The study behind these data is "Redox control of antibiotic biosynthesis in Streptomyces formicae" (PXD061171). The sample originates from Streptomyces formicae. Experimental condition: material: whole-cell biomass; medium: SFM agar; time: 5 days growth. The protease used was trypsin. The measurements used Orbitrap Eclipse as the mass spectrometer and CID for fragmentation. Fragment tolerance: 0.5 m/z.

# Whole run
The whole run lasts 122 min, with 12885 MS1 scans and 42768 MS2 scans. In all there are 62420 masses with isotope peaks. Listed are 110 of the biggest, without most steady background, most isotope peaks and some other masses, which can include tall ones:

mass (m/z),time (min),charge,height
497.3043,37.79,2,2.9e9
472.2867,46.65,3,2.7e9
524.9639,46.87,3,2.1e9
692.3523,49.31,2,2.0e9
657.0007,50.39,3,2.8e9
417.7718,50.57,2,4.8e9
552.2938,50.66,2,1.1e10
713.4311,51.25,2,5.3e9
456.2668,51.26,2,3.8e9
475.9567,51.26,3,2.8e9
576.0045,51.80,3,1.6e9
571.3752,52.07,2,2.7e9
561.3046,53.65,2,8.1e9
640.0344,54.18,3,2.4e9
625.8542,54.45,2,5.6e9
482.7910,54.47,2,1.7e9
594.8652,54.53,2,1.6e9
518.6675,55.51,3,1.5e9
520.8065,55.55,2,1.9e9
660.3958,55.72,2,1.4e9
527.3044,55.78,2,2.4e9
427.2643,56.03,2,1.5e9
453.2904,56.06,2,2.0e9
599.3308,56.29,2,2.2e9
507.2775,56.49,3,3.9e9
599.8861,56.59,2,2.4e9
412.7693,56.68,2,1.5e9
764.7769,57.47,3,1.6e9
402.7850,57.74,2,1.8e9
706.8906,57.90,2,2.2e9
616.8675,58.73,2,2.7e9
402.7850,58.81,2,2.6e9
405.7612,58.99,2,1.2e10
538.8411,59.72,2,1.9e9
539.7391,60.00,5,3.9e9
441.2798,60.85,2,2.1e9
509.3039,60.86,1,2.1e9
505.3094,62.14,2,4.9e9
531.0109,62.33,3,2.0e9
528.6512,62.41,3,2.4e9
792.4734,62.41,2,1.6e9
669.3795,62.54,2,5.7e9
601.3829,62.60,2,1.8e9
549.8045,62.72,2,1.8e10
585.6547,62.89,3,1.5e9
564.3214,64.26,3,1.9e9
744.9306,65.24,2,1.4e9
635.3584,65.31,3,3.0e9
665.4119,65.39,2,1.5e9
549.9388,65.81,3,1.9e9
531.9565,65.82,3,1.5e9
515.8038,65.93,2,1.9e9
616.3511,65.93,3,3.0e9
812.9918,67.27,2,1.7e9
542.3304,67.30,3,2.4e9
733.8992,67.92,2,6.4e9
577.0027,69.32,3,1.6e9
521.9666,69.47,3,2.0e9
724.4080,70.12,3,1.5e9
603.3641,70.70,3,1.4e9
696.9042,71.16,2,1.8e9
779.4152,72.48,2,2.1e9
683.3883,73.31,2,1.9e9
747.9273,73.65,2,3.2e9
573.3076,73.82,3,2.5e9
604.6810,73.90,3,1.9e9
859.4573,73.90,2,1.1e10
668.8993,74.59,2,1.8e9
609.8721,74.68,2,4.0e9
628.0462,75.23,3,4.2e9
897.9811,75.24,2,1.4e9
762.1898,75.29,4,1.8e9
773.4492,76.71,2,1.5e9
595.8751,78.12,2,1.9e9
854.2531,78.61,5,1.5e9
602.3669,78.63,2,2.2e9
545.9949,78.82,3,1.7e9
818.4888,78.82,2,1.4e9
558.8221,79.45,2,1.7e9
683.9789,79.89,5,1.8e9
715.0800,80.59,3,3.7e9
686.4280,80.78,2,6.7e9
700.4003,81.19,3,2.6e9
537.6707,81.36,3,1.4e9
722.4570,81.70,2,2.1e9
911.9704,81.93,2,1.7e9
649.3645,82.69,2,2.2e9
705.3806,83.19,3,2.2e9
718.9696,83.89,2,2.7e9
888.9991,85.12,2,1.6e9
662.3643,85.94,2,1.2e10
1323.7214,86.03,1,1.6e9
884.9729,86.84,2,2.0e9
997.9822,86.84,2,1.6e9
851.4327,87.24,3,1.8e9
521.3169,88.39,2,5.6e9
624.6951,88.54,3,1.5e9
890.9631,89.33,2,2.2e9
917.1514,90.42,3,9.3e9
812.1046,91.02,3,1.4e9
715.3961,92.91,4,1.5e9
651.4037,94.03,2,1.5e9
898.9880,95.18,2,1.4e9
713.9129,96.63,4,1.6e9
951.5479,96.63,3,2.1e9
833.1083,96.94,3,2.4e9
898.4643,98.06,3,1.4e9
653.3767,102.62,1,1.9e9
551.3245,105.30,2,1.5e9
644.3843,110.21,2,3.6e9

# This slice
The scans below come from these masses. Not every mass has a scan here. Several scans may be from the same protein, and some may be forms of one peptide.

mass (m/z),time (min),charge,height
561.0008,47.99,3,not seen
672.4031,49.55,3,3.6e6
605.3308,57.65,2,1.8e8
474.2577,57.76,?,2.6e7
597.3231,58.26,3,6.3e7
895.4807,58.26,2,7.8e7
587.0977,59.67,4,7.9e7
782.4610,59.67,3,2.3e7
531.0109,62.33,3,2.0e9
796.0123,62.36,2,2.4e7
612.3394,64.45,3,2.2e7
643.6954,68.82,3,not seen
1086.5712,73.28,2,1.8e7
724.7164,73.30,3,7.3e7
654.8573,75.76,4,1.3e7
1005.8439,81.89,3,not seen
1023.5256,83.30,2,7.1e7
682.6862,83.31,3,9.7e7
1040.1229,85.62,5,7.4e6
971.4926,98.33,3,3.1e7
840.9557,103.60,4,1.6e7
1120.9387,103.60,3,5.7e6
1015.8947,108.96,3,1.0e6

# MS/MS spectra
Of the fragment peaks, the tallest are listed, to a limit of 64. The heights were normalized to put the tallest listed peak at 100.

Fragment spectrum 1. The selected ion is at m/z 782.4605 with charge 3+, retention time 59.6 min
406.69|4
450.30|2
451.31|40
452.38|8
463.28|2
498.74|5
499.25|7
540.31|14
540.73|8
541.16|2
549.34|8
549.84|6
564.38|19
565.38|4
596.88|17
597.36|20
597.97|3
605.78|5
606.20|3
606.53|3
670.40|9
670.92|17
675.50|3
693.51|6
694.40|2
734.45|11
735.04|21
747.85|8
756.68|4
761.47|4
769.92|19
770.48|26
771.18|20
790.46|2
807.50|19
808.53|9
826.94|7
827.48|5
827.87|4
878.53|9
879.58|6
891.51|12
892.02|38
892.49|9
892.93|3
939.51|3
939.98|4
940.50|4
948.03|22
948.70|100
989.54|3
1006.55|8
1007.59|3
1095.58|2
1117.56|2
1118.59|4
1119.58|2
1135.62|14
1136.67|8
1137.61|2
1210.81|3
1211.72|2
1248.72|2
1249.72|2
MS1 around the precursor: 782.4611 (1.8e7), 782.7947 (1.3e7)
Shortlist:
1. (tmtpro)-KIHEIATIEQANEIK(tmtpro), probability 85%
2. K(tmtpro)IHEIATIEQANEIK(tmtpro), probability 15%
Same sequence; the site is what is uncertain.
Protein: Large ribosomal subunit protein bL9 (rplI, A0A291QBQ0)
Interpreted peaks under the best match: [(406.69, "b4^2"), (451.31, "y1"), (452.38, "y1 iso1"), (463.28, "b5^2"), (540.31, "b7-H2O^2"), (549.34, "b7^2"), (564.38, "y2"), (565.38, "y2 iso1"), (596.88, "b8-H2O^2"), (670.40, "b9^2"), (693.51, "y3"), (694.40, "y3 iso1"), (734.45, "b10^2"), (769.92, "b11^2"), (790.46, "y4-NH3"), (807.50, "y4"), (808.53, "y4 iso1"), (826.94, "b12^2"), (878.53, "y5"), (879.58, "y5 iso1"), (891.51, "b13^2 or y13-H2O^2"), (948.03, "b14^2 or y14-H2O^2"), (989.54, "y6-NH3"), (1006.55, "y6"), (1007.59, "y6 iso1"), (1117.56, "y7-H2O"), (1118.59, "y7-NH3"), (1119.58, "y7-NH3 iso1"), (1135.62, "y7"), (1136.67, "y7 iso1"), (1210.81, "b8"), (1211.72, "b8 iso1"), (1248.72, "y8")]

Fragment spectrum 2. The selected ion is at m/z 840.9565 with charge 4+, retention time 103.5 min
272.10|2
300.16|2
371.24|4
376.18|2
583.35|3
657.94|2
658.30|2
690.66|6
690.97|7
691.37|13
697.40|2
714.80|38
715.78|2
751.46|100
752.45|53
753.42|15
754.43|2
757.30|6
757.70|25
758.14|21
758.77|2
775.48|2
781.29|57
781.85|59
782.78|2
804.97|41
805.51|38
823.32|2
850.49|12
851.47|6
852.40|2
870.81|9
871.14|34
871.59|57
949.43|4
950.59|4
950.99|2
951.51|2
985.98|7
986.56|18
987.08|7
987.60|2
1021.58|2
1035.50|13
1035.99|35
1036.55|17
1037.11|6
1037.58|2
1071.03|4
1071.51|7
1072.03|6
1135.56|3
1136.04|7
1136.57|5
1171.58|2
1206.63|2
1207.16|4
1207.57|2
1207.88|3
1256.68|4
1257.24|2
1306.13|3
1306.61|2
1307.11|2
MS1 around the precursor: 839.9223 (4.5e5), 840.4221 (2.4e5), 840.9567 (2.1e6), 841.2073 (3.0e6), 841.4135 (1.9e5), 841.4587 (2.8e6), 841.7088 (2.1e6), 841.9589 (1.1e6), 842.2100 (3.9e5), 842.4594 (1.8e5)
Shortlist:
1. (tmtpro)-ISPFELESALLEHEAVAEAAVVPAPDPVR, probability 90%
Protein: Acetyl-coenzyme A synthetase (KY5_6513, A0A291QII7)
Interpreted peaks: [(371.24, "y3"), (583.35, "y5"), (751.46, "y7"), (752.45, "y7 iso1"), (850.49, "y8"), (851.47, "y8 iso1"), (871.59, "y25^3"), (949.43, "y9"), (950.59, "b14^2"), (1035.99, "b16^2"), (1071.03, "b17^2"), (1135.56, "b18^2"), (1207.57, "b8"), (1306.61, "y25^2")]

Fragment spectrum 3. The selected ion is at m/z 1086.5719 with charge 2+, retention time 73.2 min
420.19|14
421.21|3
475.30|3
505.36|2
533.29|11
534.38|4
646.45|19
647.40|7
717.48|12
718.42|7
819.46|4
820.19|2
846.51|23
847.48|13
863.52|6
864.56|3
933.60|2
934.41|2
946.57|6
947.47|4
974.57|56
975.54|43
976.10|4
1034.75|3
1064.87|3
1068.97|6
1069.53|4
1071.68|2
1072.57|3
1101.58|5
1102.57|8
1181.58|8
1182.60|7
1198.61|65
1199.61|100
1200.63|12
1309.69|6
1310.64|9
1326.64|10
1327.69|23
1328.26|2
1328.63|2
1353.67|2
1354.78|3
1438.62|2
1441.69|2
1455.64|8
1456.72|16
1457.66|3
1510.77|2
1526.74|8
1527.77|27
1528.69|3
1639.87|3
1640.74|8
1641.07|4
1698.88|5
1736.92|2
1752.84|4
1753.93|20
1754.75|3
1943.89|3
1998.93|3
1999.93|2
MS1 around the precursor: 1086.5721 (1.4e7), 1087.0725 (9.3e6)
Shortlist:
1. (tmtpro)-DLLAEQPPANSTGVWNR, probability 99%
Protein: L-glutamate gamma-semialdehyde dehydrogenase (KY5_5680, A0A291QGL3)
Interpreted peaks: [(420.19, "b1"), (421.21, "b1 iso1"), (475.30, "y3"), (505.36, "a2"), (533.29, "b2"), (534.38, "b2 iso1"), (646.45, "b3"), (647.40, "b3 iso1"), (717.48, "b4"), (718.42, "b4 iso1"), (819.46, "y7"), (846.51, "b5"), (847.48, "b5 iso1"), (933.60, "y8"), (946.57, "a6"), (974.57, "b6"), (975.54, "b6 iso1"), (1071.68, "b7"), (1101.58, "y10"), (1181.58, "y11-NH3"), (1198.61, "y11"), (1309.69, "y12-NH3"), (1326.64, "y12"), (1353.67, "b10"), (1438.62, "y13-NH3"), (1455.64, "y13"), (1526.74, "y14"), (1639.87, "y15"), (1752.84, "y16")]

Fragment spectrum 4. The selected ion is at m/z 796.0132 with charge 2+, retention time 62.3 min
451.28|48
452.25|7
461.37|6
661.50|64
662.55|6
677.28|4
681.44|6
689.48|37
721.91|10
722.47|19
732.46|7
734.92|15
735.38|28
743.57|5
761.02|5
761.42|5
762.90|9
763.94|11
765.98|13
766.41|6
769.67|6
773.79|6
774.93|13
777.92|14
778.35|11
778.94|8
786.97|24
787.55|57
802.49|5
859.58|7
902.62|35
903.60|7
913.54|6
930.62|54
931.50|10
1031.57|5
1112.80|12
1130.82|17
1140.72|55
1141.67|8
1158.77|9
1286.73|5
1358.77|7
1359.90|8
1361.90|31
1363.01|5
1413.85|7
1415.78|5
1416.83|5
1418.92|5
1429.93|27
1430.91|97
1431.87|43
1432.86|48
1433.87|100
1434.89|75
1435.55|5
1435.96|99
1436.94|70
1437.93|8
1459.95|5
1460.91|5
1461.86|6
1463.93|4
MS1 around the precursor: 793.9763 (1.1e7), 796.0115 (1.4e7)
Shortlist:
1. (tmtpro)-RVELGAPIK(tmtpro), probability 99%
Protein: Large ribosomal subunit protein bL9 (rplI, A0A291QBQ0)
Interpreted peaks: [(451.28, "y1"), (452.25, "y1 iso1"), (461.37, "b1"), (661.50, "y3 or a3"), (689.48, "b3"), (732.46, "y4"), (786.97, "precursor-H2O^2"), (802.49, "b4"), (859.58, "b5"), (902.62, "y6"), (903.60, "y6 iso1"), (913.54, "b6-NH3"), (930.62, "b6"), (931.50, "b6 iso1"), (1031.57, "y7"), (1112.80, "y8-H2O or a8"), (1130.82, "y8"), (1140.72, "b8"), (1141.67, "b8 iso1")]

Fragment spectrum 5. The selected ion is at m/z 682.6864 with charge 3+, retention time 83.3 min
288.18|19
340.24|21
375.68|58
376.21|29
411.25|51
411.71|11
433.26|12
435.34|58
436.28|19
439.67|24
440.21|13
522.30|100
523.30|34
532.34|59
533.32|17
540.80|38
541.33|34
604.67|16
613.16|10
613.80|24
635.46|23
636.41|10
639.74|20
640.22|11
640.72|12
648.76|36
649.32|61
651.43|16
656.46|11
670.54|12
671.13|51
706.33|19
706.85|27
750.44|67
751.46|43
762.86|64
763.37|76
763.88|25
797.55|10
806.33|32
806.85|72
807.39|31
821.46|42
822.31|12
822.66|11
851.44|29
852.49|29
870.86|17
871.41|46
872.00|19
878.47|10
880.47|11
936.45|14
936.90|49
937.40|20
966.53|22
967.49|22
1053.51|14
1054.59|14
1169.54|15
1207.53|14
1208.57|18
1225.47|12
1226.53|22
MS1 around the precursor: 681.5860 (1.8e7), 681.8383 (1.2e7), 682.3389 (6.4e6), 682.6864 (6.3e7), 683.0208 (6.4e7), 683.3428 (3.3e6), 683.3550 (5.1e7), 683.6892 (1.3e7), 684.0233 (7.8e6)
Shortlist:
1. (tmtpro)-QVFAAGDSDTDISFLR, probability 99%
Protein: phosphoserine phosphatase (KY5_1405c, A0A291Q4J3)
Interpreted peaks: [(288.18, "y2"), (375.68, "y6^2 or b4^2"), (433.26, "b1"), (435.34, "y3"), (436.28, "y3 iso1"), (522.30, "y4"), (523.30, "y4 iso1"), (532.34, "b2"), (533.32, "b2 iso1"), (540.80, "b8^2"), (613.16, "y11^2"), (635.46, "y5"), (636.41, "y5 iso1"), (648.76, "y12^2 or b10^2"), (651.43, "a3"), (706.33, "b11^2"), (750.44, "y6 or b4"), (763.37, "b12^2"), (797.55, "b13-H2O^2"), (806.85, "b13^2"), (821.46, "b5"), (822.31, "b5 iso1"), (851.44, "y7"), (878.47, "b6"), (936.90, "b15^2"), (966.53, "y8"), (1053.51, "y9"), (1207.53, "y11-H2O"), (1208.57, "y11-NH3"), (1225.47, "y11")]

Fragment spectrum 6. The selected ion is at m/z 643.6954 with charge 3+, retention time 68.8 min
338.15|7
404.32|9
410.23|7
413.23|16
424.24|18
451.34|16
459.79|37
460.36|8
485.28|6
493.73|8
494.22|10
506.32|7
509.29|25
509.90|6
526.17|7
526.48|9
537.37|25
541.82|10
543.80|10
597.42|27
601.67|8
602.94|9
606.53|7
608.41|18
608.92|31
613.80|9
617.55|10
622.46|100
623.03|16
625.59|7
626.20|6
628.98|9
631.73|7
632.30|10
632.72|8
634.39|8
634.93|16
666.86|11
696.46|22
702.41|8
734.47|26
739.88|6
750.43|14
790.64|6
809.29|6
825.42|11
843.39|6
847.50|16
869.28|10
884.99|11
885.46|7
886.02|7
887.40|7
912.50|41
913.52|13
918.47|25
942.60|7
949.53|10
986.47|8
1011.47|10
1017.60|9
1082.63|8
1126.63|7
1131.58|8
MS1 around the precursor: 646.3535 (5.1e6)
Shortlist:
1. (tmtpro)-VTGDGIAVSEVALTHR, probability 99%
Protein: L-glutamate gamma-semialdehyde dehydrogenase (KY5_5680, A0A291QGL3)
Interpreted peaks: [(404.32, "b1"), (413.23, "y3"), (459.79, "b7^2"), (506.32, "y9^2"), (526.17, "y4"), (541.82, "y10^2"), (543.80, "b9-H2O^2"), (597.42, "y5"), (608.41, "b10-H2O^2"), (617.55, "b10^2"), (666.86, "b11^2"), (696.46, "y6"), (702.41, "b12^2"), (734.47, "b5"), (825.42, "y7"), (847.50, "b6"), (912.50, "y8"), (913.52, "y8 iso1"), (918.47, "b7"), (1011.47, "y9"), (1017.60, "b8"), (1082.63, "y10")]

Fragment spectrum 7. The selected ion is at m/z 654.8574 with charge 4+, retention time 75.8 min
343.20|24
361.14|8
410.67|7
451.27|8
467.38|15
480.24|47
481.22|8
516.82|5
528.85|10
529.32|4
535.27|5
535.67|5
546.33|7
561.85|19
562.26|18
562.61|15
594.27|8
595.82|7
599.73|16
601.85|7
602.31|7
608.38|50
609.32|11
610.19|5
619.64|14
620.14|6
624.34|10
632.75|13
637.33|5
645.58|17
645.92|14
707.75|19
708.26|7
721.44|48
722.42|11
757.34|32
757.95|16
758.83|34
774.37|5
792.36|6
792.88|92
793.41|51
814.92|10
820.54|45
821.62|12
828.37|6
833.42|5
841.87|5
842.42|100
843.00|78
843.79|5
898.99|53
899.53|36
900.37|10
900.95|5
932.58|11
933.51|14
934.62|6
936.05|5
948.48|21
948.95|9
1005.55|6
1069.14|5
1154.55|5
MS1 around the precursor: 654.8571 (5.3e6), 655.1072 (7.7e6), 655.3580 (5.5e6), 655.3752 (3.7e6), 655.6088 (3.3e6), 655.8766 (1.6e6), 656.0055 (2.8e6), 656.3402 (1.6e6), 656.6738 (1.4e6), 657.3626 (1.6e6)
Shortlist:
1. (tmtpro)-ALGVTADHDDDVAVLVLQHPAR, probability 99%
Protein: Serine phosphatase RsbU, regulator of sigma subunit (KY5_3850c, A0A291QBC5)
Interpreted peaks: [(343.20, "y3"), (480.24, "y4"), (481.22, "y4 iso1"), (546.33, "b3"), (601.85, "y11^2"), (608.38, "y5"), (609.32, "y5 iso1"), (645.58, "b4"), (721.44, "y6"), (722.42, "y6 iso1"), (757.34, "b12^2"), (758.83, "b19^3"), (774.37, "y14^2"), (792.88, "b13^2"), (814.92, "b21^3"), (820.54, "y7"), (821.62, "y7 iso1"), (842.42, "b14^2"), (898.99, "b15^2"), (932.58, "b7"), (933.51, "y8"), (934.62, "y8 iso1"), (936.05, "y17^2"), (948.48, "b16^2"), (1069.14, "b18^2")]

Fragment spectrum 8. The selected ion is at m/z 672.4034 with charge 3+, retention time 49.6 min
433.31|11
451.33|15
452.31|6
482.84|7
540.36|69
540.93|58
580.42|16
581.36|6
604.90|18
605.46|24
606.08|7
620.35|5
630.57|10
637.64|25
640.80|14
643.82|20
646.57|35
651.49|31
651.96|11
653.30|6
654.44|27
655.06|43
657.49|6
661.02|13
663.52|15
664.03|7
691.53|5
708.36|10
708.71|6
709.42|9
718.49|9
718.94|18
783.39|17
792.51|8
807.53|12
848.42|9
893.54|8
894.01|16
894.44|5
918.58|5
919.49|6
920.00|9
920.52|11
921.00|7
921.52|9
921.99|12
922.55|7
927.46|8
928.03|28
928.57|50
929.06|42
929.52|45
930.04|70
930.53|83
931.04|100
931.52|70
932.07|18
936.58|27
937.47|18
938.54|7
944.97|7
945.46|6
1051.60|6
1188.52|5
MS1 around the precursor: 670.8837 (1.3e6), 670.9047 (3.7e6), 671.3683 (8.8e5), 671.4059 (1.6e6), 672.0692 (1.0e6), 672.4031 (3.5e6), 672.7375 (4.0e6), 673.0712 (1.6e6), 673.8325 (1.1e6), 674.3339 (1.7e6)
Shortlist:
1. (tmtpro)-QK(tmtpro)VDEVQEK(tmtpro), probability 99%
Protein: Uncharacterized protein (KY5_5377c, A0A291QG26)
Interpreted peaks: [(451.33, "y1"), (452.31, "y1 iso1"), (482.84, "b3^2"), (540.36, "b4^2"), (580.42, "y2"), (581.36, "y2 iso1"), (604.90, "b5^2"), (654.44, "b6^2"), (708.36, "y3"), (718.49, "b7^2"), (807.53, "y4"), (918.58, "y5-H2O"), (919.49, "y5-NH3"), (936.58, "y5 or a3"), (1051.60, "y6")]

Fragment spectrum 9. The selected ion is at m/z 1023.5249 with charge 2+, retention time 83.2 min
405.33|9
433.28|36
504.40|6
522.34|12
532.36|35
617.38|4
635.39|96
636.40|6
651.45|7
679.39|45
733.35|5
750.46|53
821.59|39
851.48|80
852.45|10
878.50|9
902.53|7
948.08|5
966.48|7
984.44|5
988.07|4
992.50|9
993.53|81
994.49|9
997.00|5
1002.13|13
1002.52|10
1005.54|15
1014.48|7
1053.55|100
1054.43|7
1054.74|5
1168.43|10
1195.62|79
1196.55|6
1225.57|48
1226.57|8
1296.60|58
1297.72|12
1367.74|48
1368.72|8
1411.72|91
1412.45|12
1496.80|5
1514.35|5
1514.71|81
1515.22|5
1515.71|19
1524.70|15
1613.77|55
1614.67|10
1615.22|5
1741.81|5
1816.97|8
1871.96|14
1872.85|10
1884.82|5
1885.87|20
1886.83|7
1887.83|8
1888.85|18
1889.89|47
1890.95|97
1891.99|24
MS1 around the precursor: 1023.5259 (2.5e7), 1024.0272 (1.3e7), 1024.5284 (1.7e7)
The same neutral mass as scan 5, at another charge and at about the same time. Recurring here: that scan's b5, b6, y4, y5, y7, y8, y9 and y11.
Shortlist:
1. (tmtpro)-QVFAAGDSDTDISFLR, probability 99%
Protein: phosphoserine phosphatase (KY5_1405c, A0A291Q4J3)
Interpreted peaks: [(405.33, "a1"), (433.28, "b1"), (504.40, "a2"), (522.34, "y4"), (532.36, "b2"), (617.38, "y5-H2O"), (635.39, "y5"), (636.40, "y5 iso1"), (651.45, "a3"), (679.39, "b3"), (750.46, "y6 or b4"), (821.59, "b5"), (851.48, "y7"), (852.45, "y7 iso1"), (878.50, "b6"), (966.48, "y8"), (993.53, "b7"), (994.49, "b7 iso1"), (1014.48, "precursor-H2O^2"), (1053.55, "y9"), (1054.43, "y9 iso1"), (1168.43, "y10"), (1195.62, "b9"), (1196.55, "b9 iso1"), (1225.57, "y11"), (1226.57, "y11 iso1"), (1296.60, "y12"), (1297.72, "y12 iso1"), (1367.74, "y13"), (1368.72, "y13 iso1"), (1411.72, "b11"), (1514.71, "y14"), (1524.70, "b12"), (1613.77, "y15"), (1614.67, "y15 iso1"), (1741.81, "b14-NH3"), (1871.96, "b15"), (1872.85, "b15 iso1")]

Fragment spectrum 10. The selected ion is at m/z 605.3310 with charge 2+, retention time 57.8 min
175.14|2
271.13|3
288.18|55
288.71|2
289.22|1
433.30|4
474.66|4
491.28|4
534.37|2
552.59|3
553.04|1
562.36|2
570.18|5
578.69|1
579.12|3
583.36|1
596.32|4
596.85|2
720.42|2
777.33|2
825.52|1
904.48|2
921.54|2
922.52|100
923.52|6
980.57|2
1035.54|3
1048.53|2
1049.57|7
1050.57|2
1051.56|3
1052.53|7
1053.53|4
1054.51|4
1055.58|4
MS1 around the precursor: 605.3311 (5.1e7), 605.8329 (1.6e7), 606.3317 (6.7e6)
Shortlist:
1. (tmtpro)-QTWSDLR, probability 99%
Protein: Polyprenyl synthetase family protein (J4032_14650, A0ABY3WLR6)
Interpreted peaks: [(175.14, "y1"), (271.13, "y2-NH3"), (288.18, "y2"), (433.30, "b1"), (534.37, "b2"), (596.32, "precursor-H2O^2"), (720.42, "b3"), (904.48, "b5-H2O"), (922.52, "b5"), (923.52, "b5 iso1"), (1035.54, "b6")]

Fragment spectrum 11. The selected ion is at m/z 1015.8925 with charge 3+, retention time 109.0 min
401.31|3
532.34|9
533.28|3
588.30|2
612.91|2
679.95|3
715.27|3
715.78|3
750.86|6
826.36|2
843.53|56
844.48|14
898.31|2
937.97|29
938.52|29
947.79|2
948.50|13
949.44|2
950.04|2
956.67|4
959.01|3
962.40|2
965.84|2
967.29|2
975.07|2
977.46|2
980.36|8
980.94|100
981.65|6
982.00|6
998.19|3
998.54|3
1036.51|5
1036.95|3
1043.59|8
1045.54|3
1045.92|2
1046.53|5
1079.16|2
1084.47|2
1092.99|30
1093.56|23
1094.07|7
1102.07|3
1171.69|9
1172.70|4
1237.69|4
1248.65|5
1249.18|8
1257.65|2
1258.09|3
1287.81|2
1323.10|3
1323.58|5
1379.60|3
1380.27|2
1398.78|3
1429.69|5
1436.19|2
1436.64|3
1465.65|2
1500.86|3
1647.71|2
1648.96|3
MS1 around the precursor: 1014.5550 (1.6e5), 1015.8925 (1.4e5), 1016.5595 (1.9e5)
Shortlist:
1. (tmtpro)-VDTEAQPELAAAFNIQSIPTLMIIR, probability 99%
Protein: Thioredoxin (KY5_7474c, A0A291QLQ6)
Interpreted peaks: [(401.31, "y3"), (532.34, "y4"), (533.28, "y4 iso1"), (750.86, "b12^2"), (843.53, "y7"), (937.97, "b15^2"), (948.50, "b6"), (949.44, "b6 iso1"), (956.67, "y8"), (1036.51, "b17-H2O^2"), (1043.59, "y9"), (1045.54, "b7"), (1092.99, "b18-H2O^2"), (1102.07, "b18^2"), (1171.69, "y10"), (1172.70, "y10 iso1"), (1248.65, "b21-H2O^2"), (1257.65, "b21^2"), (1287.81, "b9"), (1323.10, "b22^2"), (1398.78, "y12"), (1429.69, "b11"), (1436.19, "b24^2"), (1500.86, "b12")]

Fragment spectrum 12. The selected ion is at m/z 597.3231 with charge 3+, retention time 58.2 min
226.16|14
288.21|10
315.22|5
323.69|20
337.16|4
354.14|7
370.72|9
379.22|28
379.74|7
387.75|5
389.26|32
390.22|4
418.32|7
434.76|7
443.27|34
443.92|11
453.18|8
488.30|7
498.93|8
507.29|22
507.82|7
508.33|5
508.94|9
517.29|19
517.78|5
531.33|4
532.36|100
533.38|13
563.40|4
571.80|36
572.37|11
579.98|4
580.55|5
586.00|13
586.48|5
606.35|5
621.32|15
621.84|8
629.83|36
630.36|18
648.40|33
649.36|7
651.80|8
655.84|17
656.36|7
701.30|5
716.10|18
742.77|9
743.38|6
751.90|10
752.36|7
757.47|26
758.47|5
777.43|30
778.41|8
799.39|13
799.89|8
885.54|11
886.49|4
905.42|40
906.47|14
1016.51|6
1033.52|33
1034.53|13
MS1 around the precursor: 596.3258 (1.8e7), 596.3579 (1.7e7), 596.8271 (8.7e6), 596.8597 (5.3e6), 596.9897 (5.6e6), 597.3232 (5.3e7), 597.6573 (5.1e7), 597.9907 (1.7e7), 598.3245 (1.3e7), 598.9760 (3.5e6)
Shortlist:
1. (tmtpro)-LNPQQQEC(cam)VTLR, probability 99%
Protein: Putative RNA polymerase sigma factor (KY5_4536c, A0A291QDJ5)
Interpreted peaks: [(288.21, "y2"), (379.22, "b4^2"), (389.26, "y3"), (418.32, "b1"), (443.27, "b5^2"), (453.18, "y7^2"), (488.30, "y4"), (507.29, "b6^2"), (517.29, "y8^2"), (532.36, "b2"), (533.38, "b2 iso1"), (571.80, "b7^2"), (629.83, "y10^2"), (648.40, "y5"), (649.36, "y5 iso1"), (651.80, "b8^2"), (701.30, "b9^2"), (751.90, "b10^2"), (757.47, "b4"), (758.47, "b4 iso1"), (777.43, "y6"), (778.41, "y6 iso1"), (799.39, "b11-H2O^2"), (885.54, "b5"), (886.49, "b5 iso1"), (905.42, "y7"), (906.47, "y7 iso1"), (1016.51, "y8-NH3"), (1033.52, "y8"), (1034.53, "y8 iso1")]

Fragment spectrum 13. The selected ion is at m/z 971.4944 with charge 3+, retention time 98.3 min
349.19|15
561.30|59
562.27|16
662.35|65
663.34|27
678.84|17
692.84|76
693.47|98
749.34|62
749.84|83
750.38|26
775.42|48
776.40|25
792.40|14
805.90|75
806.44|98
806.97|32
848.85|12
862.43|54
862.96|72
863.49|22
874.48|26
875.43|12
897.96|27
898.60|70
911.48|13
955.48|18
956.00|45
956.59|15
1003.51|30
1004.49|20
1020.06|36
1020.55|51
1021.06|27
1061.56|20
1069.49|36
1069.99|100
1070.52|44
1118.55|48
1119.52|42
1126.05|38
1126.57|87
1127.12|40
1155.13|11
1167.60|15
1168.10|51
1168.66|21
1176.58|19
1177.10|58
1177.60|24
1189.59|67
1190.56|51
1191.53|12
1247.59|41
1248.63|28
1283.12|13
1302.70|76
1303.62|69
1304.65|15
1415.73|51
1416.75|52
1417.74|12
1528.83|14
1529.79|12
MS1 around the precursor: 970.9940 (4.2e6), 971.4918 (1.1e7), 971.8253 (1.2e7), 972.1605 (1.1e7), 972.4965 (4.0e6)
Shortlist:
1. (tmtpro)-FEFGFEGEHLILADEVLTPDSSR, probability 99%
Protein: Phosphoribosylaminoimidazole-succinocarboxamide synthase (purC, A0A291QAU1)
Interpreted peaks: [(349.19, "y3"), (561.30, "y5"), (562.27, "y5 iso1"), (662.35, "y6"), (663.34, "y6 iso1"), (692.84, "b9^2"), (749.34, "b10^2"), (775.42, "y7"), (776.40, "y7 iso1"), (805.90, "b11^2"), (862.43, "b12^2"), (874.48, "y8"), (875.43, "y8 iso1"), (897.96, "y16^2 or b13^2"), (955.48, "b14^2"), (1003.51, "y9"), (1004.49, "y9 iso1"), (1020.06, "b15^2"), (1061.56, "b6"), (1069.99, "b16^2"), (1118.55, "y10 or b7"), (1126.57, "b17^2"), (1167.60, "b18-H2O^2"), (1177.10, "b18^2"), (1189.59, "y11"), (1190.56, "y11 iso1"), (1247.59, "b8"), (1248.63, "b8 iso1"), (1283.12, "b20^2"), (1302.70, "y12"), (1303.62, "y12 iso1"), (1415.73, "y13"), (1416.75, "y13 iso1"), (1528.83, "y14"), (1529.79, "y14 iso1")]

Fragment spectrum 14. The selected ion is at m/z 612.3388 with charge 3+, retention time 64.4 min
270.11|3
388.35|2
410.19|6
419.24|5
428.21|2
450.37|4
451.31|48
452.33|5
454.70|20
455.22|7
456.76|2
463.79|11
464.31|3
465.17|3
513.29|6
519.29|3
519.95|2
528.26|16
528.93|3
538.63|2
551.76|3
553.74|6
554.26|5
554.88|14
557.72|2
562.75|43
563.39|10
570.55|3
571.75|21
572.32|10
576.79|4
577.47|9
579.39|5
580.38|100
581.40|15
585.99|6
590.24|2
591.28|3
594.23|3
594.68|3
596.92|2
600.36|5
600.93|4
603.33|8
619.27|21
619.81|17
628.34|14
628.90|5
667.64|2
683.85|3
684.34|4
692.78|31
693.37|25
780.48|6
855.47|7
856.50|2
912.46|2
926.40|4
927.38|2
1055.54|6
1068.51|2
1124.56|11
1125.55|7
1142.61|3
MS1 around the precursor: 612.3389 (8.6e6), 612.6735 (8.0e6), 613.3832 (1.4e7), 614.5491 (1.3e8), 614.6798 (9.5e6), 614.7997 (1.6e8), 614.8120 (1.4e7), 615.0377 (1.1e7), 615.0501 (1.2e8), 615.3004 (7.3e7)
Shortlist:
1. (tmtpro)-TFNSTAESLEK(tmtpro), probability 99%
Protein: histidine kinase (KY5_5035c, A0A291QF18)
Interpreted peaks: [(428.21, "b5^2"), (451.31, "y1"), (452.33, "y1 iso1"), (463.79, "b6^2"), (519.29, "b7-H2O^2"), (528.26, "b7^2"), (562.75, "b8-H2O^2"), (571.75, "b8^2"), (580.38, "y2"), (581.40, "y2 iso1"), (619.27, "b9-H2O^2"), (628.34, "b9^2"), (692.78, "b10^2"), (693.37, "y3"), (780.48, "y4"), (855.47, "b5"), (856.50, "b5 iso1"), (926.40, "b6"), (927.38, "b6 iso1"), (1055.54, "b7"), (1124.56, "b8-H2O"), (1142.61, "b8")]

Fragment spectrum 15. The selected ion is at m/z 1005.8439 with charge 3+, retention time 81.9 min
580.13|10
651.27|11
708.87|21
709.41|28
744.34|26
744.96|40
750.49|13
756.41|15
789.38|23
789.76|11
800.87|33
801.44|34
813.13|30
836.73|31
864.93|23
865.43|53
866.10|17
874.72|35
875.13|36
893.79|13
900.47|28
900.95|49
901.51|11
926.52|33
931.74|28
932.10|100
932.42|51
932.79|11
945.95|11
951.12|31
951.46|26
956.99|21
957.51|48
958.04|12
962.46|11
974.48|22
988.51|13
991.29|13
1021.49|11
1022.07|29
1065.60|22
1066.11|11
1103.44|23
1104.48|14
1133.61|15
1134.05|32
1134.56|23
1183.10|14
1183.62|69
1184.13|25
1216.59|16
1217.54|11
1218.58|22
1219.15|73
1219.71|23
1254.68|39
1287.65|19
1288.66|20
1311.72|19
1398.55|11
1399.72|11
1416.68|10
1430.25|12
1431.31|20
Shortlist:
1. (tmtpro)-RGTGSPQATQQALQALESHVAANGDGF, probability 90%
Protein: Uncharacterized protein (KY5_5377c, A0A291QG26)
Interpreted peaks: [(580.13, "y6"), (651.27, "y7"), (744.34, "b12^2"), (789.38, "b20^3"), (801.44, "b13^2"), (836.73, "b22^3"), (865.43, "b14^2"), (874.72, "b23^3"), (900.95, "b15^2"), (932.10, "b25^3"), (951.12, "b26^3"), (957.51, "b16^2"), (974.48, "y10"), (988.51, "b7"), (1021.49, "b17^2"), (1103.44, "y11"), (1104.48, "y11 iso1"), (1134.05, "b19^2"), (1183.62, "b20^2"), (1216.59, "y12"), (1217.54, "y12 iso1"), (1219.15, "b21^2"), (1287.65, "y13"), (1288.66, "b10"), (1399.72, "b11-NH3"), (1416.68, "b11")]

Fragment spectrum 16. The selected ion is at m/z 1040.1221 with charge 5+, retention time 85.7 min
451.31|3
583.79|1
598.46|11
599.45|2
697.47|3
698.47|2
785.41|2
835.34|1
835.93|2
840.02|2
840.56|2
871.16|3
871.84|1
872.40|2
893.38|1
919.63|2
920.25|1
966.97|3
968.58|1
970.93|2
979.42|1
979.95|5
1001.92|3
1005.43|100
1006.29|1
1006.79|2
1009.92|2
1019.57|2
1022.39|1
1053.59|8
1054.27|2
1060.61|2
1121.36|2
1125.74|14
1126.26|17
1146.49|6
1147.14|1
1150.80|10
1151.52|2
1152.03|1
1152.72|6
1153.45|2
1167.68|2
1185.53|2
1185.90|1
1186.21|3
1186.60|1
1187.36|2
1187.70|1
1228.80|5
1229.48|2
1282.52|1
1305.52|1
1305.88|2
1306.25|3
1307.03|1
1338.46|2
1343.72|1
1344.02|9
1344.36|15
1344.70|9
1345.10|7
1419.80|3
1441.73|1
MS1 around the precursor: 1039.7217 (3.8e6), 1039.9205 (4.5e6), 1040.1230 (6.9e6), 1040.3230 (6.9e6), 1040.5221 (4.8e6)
Shortlist:
1. (tmtpro)-AK(tmtpro)ADDSC(cam)TIVAGGTYDDSVGYFVRPTVVEC(cam)ADPENEVFK(tmtpro) as its M+2 isotope, probability 85%
Protein: L-glutamate gamma-semialdehyde dehydrogenase (KY5_5680, A0A291QGL3)
Interpreted peaks: [(451.31, "y1"), (598.46, "y2"), (599.45, "y2 iso1"), (697.47, "y3"), (698.47, "y3 iso1"), (1019.57, "y15^2"), (1053.59, "b24^3"), (1344.02, "b32^3")]

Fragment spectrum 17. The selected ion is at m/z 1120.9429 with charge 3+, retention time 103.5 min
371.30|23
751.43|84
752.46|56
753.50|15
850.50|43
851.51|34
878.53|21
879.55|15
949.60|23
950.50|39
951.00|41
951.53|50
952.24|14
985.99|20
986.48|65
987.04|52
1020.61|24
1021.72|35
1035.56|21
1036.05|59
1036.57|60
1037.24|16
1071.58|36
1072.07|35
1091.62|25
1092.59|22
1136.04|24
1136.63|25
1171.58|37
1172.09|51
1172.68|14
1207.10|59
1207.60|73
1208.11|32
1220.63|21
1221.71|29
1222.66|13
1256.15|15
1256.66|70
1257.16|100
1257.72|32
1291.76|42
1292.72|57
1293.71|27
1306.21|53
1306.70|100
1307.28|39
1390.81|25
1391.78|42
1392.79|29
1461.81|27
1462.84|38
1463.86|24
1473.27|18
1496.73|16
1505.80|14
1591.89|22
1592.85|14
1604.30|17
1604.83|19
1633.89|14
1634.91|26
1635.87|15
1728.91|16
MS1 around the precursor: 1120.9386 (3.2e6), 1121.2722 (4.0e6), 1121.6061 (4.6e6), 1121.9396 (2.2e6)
The same neutral mass as scan 2, in a different charge state and at about the same time. Shared peaks include scan 2's b14^2, b16^2, b18^2, y3, y7, y8, y9 and y25^2.
Shortlist:
1. (tmtpro)-ISPFELESALLEHEAVAEAAVVPAPDPVR, probability 99%
Protein: Acetyl-coenzyme A synthetase (KY5_6513, A0A291QII7)
Interpreted peaks: [(371.30, "y3"), (751.43, "y7"), (850.50, "y8"), (878.53, "b5"), (879.55, "b5 iso1"), (949.60, "y9"), (951.00, "b14^2"), (986.48, "b15^2"), (1020.61, "y10"), (1036.05, "b16^2"), (1091.62, "y11"), (1136.04, "b18^2"), (1171.58, "b19^2"), (1207.10, "b20^2"), (1207.60, "b8"), (1220.63, "y12"), (1256.66, "b21^2"), (1291.76, "y13"), (1306.70, "y25^2"), (1390.81, "y14"), (1391.78, "b10"), (1392.79, "b10 iso1"), (1461.81, "y15"), (1633.89, "b12")]

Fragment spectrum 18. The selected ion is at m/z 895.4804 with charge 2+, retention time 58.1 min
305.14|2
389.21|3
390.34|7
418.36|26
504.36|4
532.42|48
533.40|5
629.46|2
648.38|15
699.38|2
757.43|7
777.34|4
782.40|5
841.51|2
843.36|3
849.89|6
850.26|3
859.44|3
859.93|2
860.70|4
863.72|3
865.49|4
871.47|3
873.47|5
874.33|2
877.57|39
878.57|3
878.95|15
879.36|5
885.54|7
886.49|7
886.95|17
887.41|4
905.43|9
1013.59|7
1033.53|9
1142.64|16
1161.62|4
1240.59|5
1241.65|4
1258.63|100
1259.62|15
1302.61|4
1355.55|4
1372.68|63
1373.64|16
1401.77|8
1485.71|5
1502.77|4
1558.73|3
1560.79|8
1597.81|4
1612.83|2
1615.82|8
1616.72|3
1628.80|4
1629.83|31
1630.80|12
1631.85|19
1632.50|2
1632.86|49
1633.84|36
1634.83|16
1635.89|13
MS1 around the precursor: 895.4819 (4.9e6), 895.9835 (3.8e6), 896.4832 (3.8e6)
Same neutral mass as scan 12, at another charge and at about the same time. Shared peaks include that scan's b1, b2, b4, b5, y5, y6, y7 and y8.
Shortlist:
1. (tmtpro)-LNPQQQEC(cam)VTLR, probability 99%
Protein: Putative RNA polymerase sigma factor (KY5_4536c, A0A291QDJ5)
Interpreted peaks: [(390.34, "a1"), (418.36, "b1"), (504.36, "a2"), (532.42, "b2"), (533.40, "b2 iso1"), (629.46, "b3"), (648.38, "y5"), (757.43, "b4"), (777.34, "y6"), (885.54, "b5"), (905.43, "y7"), (1013.59, "b6"), (1033.53, "y8"), (1142.64, "b7"), (1161.62, "y9"), (1240.59, "y10-H2O"), (1258.63, "y10"), (1259.62, "y10 iso1"), (1302.61, "b8"), (1372.68, "y11"), (1373.64, "y11 iso1"), (1401.77, "b9"), (1485.71, "b10-NH3"), (1502.77, "b10"), (1597.81, "b11-H2O"), (1615.82, "b11"), (1616.72, "b11 iso1")]

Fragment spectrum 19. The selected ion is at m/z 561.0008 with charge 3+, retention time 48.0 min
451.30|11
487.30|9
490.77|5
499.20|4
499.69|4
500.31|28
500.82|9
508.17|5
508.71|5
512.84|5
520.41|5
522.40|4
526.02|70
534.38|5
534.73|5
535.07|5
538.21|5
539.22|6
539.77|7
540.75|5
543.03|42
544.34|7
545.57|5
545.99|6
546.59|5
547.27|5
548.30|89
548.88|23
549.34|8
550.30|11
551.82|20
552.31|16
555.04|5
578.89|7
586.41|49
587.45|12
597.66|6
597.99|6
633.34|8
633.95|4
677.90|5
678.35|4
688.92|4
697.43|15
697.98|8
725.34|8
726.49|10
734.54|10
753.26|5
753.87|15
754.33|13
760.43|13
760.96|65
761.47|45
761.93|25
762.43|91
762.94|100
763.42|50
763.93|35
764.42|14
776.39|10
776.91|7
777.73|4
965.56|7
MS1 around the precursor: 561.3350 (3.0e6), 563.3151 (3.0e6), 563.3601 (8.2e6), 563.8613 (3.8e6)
Shortlist:
1. (tmtpro)-GGEK(tmtpro)DVAQIR, probability 98%
Protein: Large ribosomal subunit protein bL9 (rplI, A0A291QBQ0)
Interpreted peaks: [(487.30, "y4"), (548.30, "b3 or b5^2"), (586.41, "y5"), (587.45, "y5 iso1"), (697.43, "b8^2"), (753.87, "b9^2")]

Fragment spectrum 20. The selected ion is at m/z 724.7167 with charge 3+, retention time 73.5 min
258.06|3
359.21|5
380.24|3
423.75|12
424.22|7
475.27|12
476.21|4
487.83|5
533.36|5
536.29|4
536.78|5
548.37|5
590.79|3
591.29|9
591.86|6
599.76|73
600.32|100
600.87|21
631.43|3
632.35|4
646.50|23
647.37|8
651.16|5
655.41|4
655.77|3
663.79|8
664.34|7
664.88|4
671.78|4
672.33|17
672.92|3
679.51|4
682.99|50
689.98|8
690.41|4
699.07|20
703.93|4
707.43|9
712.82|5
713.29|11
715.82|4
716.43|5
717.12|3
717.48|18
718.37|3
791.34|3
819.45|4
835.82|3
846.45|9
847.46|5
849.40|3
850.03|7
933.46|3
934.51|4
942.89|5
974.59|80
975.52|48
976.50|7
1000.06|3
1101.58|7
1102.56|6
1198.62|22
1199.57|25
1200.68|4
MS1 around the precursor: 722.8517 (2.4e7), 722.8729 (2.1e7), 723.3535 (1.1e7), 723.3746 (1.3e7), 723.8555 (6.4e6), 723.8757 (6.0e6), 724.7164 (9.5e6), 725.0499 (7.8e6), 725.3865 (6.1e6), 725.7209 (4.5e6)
Same neutral mass as scan 3, at another charge and at about the same time. The peaks in common include scan 3's b4, b5, b6, y3, y7, y8, y10 and y11.
Shortlist:
1. (tmtpro)-DLLAEQPPANSTGVWNR, probability 99%
Protein: L-glutamate gamma-semialdehyde dehydrogenase (KY5_5680, A0A291QGL3)
Interpreted peaks: [(423.75, "b5^2"), (475.27, "y3"), (476.21, "y3 iso1"), (533.36, "b2"), (591.29, "y11-NH3^2 or y11-H2O^2"), (599.76, "y11^2"), (631.43, "y5"), (646.50, "b3"), (647.37, "b3 iso1"), (663.79, "y12^2"), (717.48, "b4"), (718.37, "b4 iso1"), (819.45, "y7"), (846.45, "b5"), (847.46, "b5 iso1"), (933.46, "y8"), (974.59, "b6"), (975.52, "b6 iso1"), (1101.58, "y10"), (1102.56, "y10 iso1"), (1198.62, "y11")]

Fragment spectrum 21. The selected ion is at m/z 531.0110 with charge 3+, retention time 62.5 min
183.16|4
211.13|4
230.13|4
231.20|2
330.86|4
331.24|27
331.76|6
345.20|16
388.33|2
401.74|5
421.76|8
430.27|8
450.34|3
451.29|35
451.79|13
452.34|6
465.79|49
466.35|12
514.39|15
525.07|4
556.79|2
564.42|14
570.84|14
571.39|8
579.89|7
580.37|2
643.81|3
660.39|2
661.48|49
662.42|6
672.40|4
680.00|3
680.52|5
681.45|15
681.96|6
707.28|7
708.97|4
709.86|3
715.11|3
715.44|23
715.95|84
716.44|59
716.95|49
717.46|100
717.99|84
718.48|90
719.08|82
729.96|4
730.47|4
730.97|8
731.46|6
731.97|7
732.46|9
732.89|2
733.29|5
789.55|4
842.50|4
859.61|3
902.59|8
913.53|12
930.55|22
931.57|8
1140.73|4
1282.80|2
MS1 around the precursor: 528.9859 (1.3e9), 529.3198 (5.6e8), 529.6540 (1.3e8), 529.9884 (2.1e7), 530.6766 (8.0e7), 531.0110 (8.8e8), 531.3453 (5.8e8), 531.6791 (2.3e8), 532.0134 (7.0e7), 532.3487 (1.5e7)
Same neutral mass as scan 4, in a different charge state and at about the same time. The peaks in common include scan 4's b5, b6, b8, y1, y4 and y6.
Shortlist:
1. (tmtpro)-RVELGAPIK(tmtpro), probability 99%
Protein: Large ribosomal subunit protein bL9 (rplI, A0A291QBQ0)
Interpreted peaks: [(331.24, "y3^2"), (345.20, "b3^2"), (401.74, "b4^2"), (421.76, "b5-NH3^2 or b5-H2O^2"), (430.27, "b5^2"), (451.29, "y1"), (451.79, "y6^2"), (465.79, "b6^2"), (514.39, "b7^2"), (564.42, "y2"), (570.84, "b8^2"), (661.48, "y3"), (662.42, "y3 iso1"), (672.40, "b3-NH3"), (715.44, "y4-NH3"), (732.46, "y4"), (789.55, "y5"), (842.50, "b5-NH3"), (859.61, "b5"), (902.59, "y6"), (913.53, "b6-NH3"), (930.55, "b6"), (931.57, "b6 iso1"), (1140.73, "b8")]

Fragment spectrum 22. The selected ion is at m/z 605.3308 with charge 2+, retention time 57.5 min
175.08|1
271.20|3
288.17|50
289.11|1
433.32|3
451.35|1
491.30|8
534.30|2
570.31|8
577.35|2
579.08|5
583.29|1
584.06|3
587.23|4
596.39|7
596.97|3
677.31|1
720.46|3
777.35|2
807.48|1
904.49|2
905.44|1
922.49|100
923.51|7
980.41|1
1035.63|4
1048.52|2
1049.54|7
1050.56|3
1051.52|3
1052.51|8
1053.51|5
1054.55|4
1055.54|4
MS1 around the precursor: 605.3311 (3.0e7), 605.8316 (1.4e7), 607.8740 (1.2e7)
The same precursor as scan 10 and at about the same time. Recurring here: scan 10's b1, b2, b3, b5, b6 and y2.
Shortlist:
1. (tmtpro)-QTWSDLR, probability 99%
Protein: Polyprenyl synthetase family protein (J4032_14650, A0ABY3WLR6)
Interpreted peaks: [(271.20, "y2-NH3"), (288.17, "y2"), (433.32, "b1"), (534.30, "b2"), (596.39, "precursor-H2O^2"), (720.46, "b3"), (777.35, "y6"), (807.48, "b4"), (904.49, "b5-H2O"), (922.49, "b5"), (923.51, "b5 iso1"), (1035.63, "b6")]

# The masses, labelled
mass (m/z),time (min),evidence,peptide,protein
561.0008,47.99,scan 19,(tmtpro)-GGEK(tmtpro)DVAQIR,rplI
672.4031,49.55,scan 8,(tmtpro)-QK(tmtpro)VDEVQEK(tmtpro),Uncharacterized protein (A0A291QG26)
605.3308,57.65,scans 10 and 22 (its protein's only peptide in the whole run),(tmtpro)-QTWSDLR,Polyprenyl synthetase family protein (A0ABY3WLR6) (rests on one peptide)
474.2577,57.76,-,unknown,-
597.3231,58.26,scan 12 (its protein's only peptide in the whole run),(tmtpro)-LNPQQQEC(cam)VTLR,Putative RNA polymerase sigma factor (A0A291QDJ5) (rests on one peptide)
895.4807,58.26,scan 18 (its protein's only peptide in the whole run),(tmtpro)-LNPQQQEC(cam)VTLR,Putative RNA polymerase sigma factor (A0A291QDJ5) (rests on one peptide)
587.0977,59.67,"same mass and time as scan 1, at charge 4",(tmtpro)-KIHEIATIEQANEIK(tmtpro) (site uncertain),rplI
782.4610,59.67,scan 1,(tmtpro)-KIHEIATIEQANEIK(tmtpro) (site uncertain),rplI
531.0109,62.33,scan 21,(tmtpro)-RVELGAPIK(tmtpro),rplI
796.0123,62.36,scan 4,(tmtpro)-RVELGAPIK(tmtpro),rplI
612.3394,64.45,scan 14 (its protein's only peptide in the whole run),(tmtpro)-TFNSTAESLEK(tmtpro),histidine kinase (A0A291QF18) (rests on one peptide)
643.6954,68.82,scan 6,(tmtpro)-VTGDGIAVSEVALTHR,L-glutamate gamma-semialdehyde dehydrogenase (A0A291QGL3)
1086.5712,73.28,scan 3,(tmtpro)-DLLAEQPPANSTGVWNR,L-glutamate gamma-semialdehyde dehydrogenase (A0A291QGL3)
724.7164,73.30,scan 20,(tmtpro)-DLLAEQPPANSTGVWNR,L-glutamate gamma-semialdehyde dehydrogenase (A0A291QGL3)
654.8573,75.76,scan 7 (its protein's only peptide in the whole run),(tmtpro)-ALGVTADHDDDVAVLVLQHPAR,"Serine phosphatase RsbU, regulator of sigma subunit (A0A291QBC5) (rests on one peptide)"
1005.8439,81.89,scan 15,(tmtpro)-RGTGSPQATQQALQALESHVAANGDGF,Uncharacterized protein (A0A291QG26)
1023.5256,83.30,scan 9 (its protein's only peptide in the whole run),(tmtpro)-QVFAAGDSDTDISFLR,phosphoserine phosphatase (A0A291Q4J3) (rests on one peptide)
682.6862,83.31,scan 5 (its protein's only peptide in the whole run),(tmtpro)-QVFAAGDSDTDISFLR,phosphoserine phosphatase (A0A291Q4J3) (rests on one peptide)
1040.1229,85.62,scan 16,(tmtpro)-AK(tmtpro)ADDSC(cam)TIVAGGTYDDSVGYFVRPTVVEC(cam)ADPENEVFK(tmtpro) as its M+2 isotope,L-glutamate gamma-semialdehyde dehydrogenase (A0A291QGL3)
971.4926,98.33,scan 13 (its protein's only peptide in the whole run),(tmtpro)-FEFGFEGEHLILADEVLTPDSSR,purC (rests on one peptide)
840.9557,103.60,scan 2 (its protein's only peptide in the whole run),(tmtpro)-ISPFELESALLEHEAVAEAAVVPAPDPVR,Acetyl-coenzyme A synthetase (A0A291QII7) (rests on one peptide)
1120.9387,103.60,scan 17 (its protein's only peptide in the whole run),(tmtpro)-ISPFELESALLEHEAVAEAAVVPAPDPVR,Acetyl-coenzyme A synthetase (A0A291QII7) (rests on one peptide)
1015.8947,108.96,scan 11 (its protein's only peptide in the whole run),(tmtpro)-VDTEAQPELAAAFNIQSIPTLMIIR,Thioredoxin (A0A291QLQ6) (rests on one peptide)

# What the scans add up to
- Scans 1, 4, 19 and 21: 3 peptides of Large ribosomal subunit protein bL9 (rplI, A0A291QBQ0). These scans cover residues 42-51, 55-69 and 114-122 of its 148 residues.
- Scans 3, 6, 16 and 20: 3 peptides of L-glutamate gamma-semialdehyde dehydrogenase (KY5_5680, A0A291QGL3). These scans cover residues 158-174, 242-257 and 387-425 of its 543 residues.
- Scans 8 and 15: 2 peptides of Uncharacterized protein (KY5_5377c, A0A291QG26). These scans cover residues 21-29 and 48-74 of its 78 residues.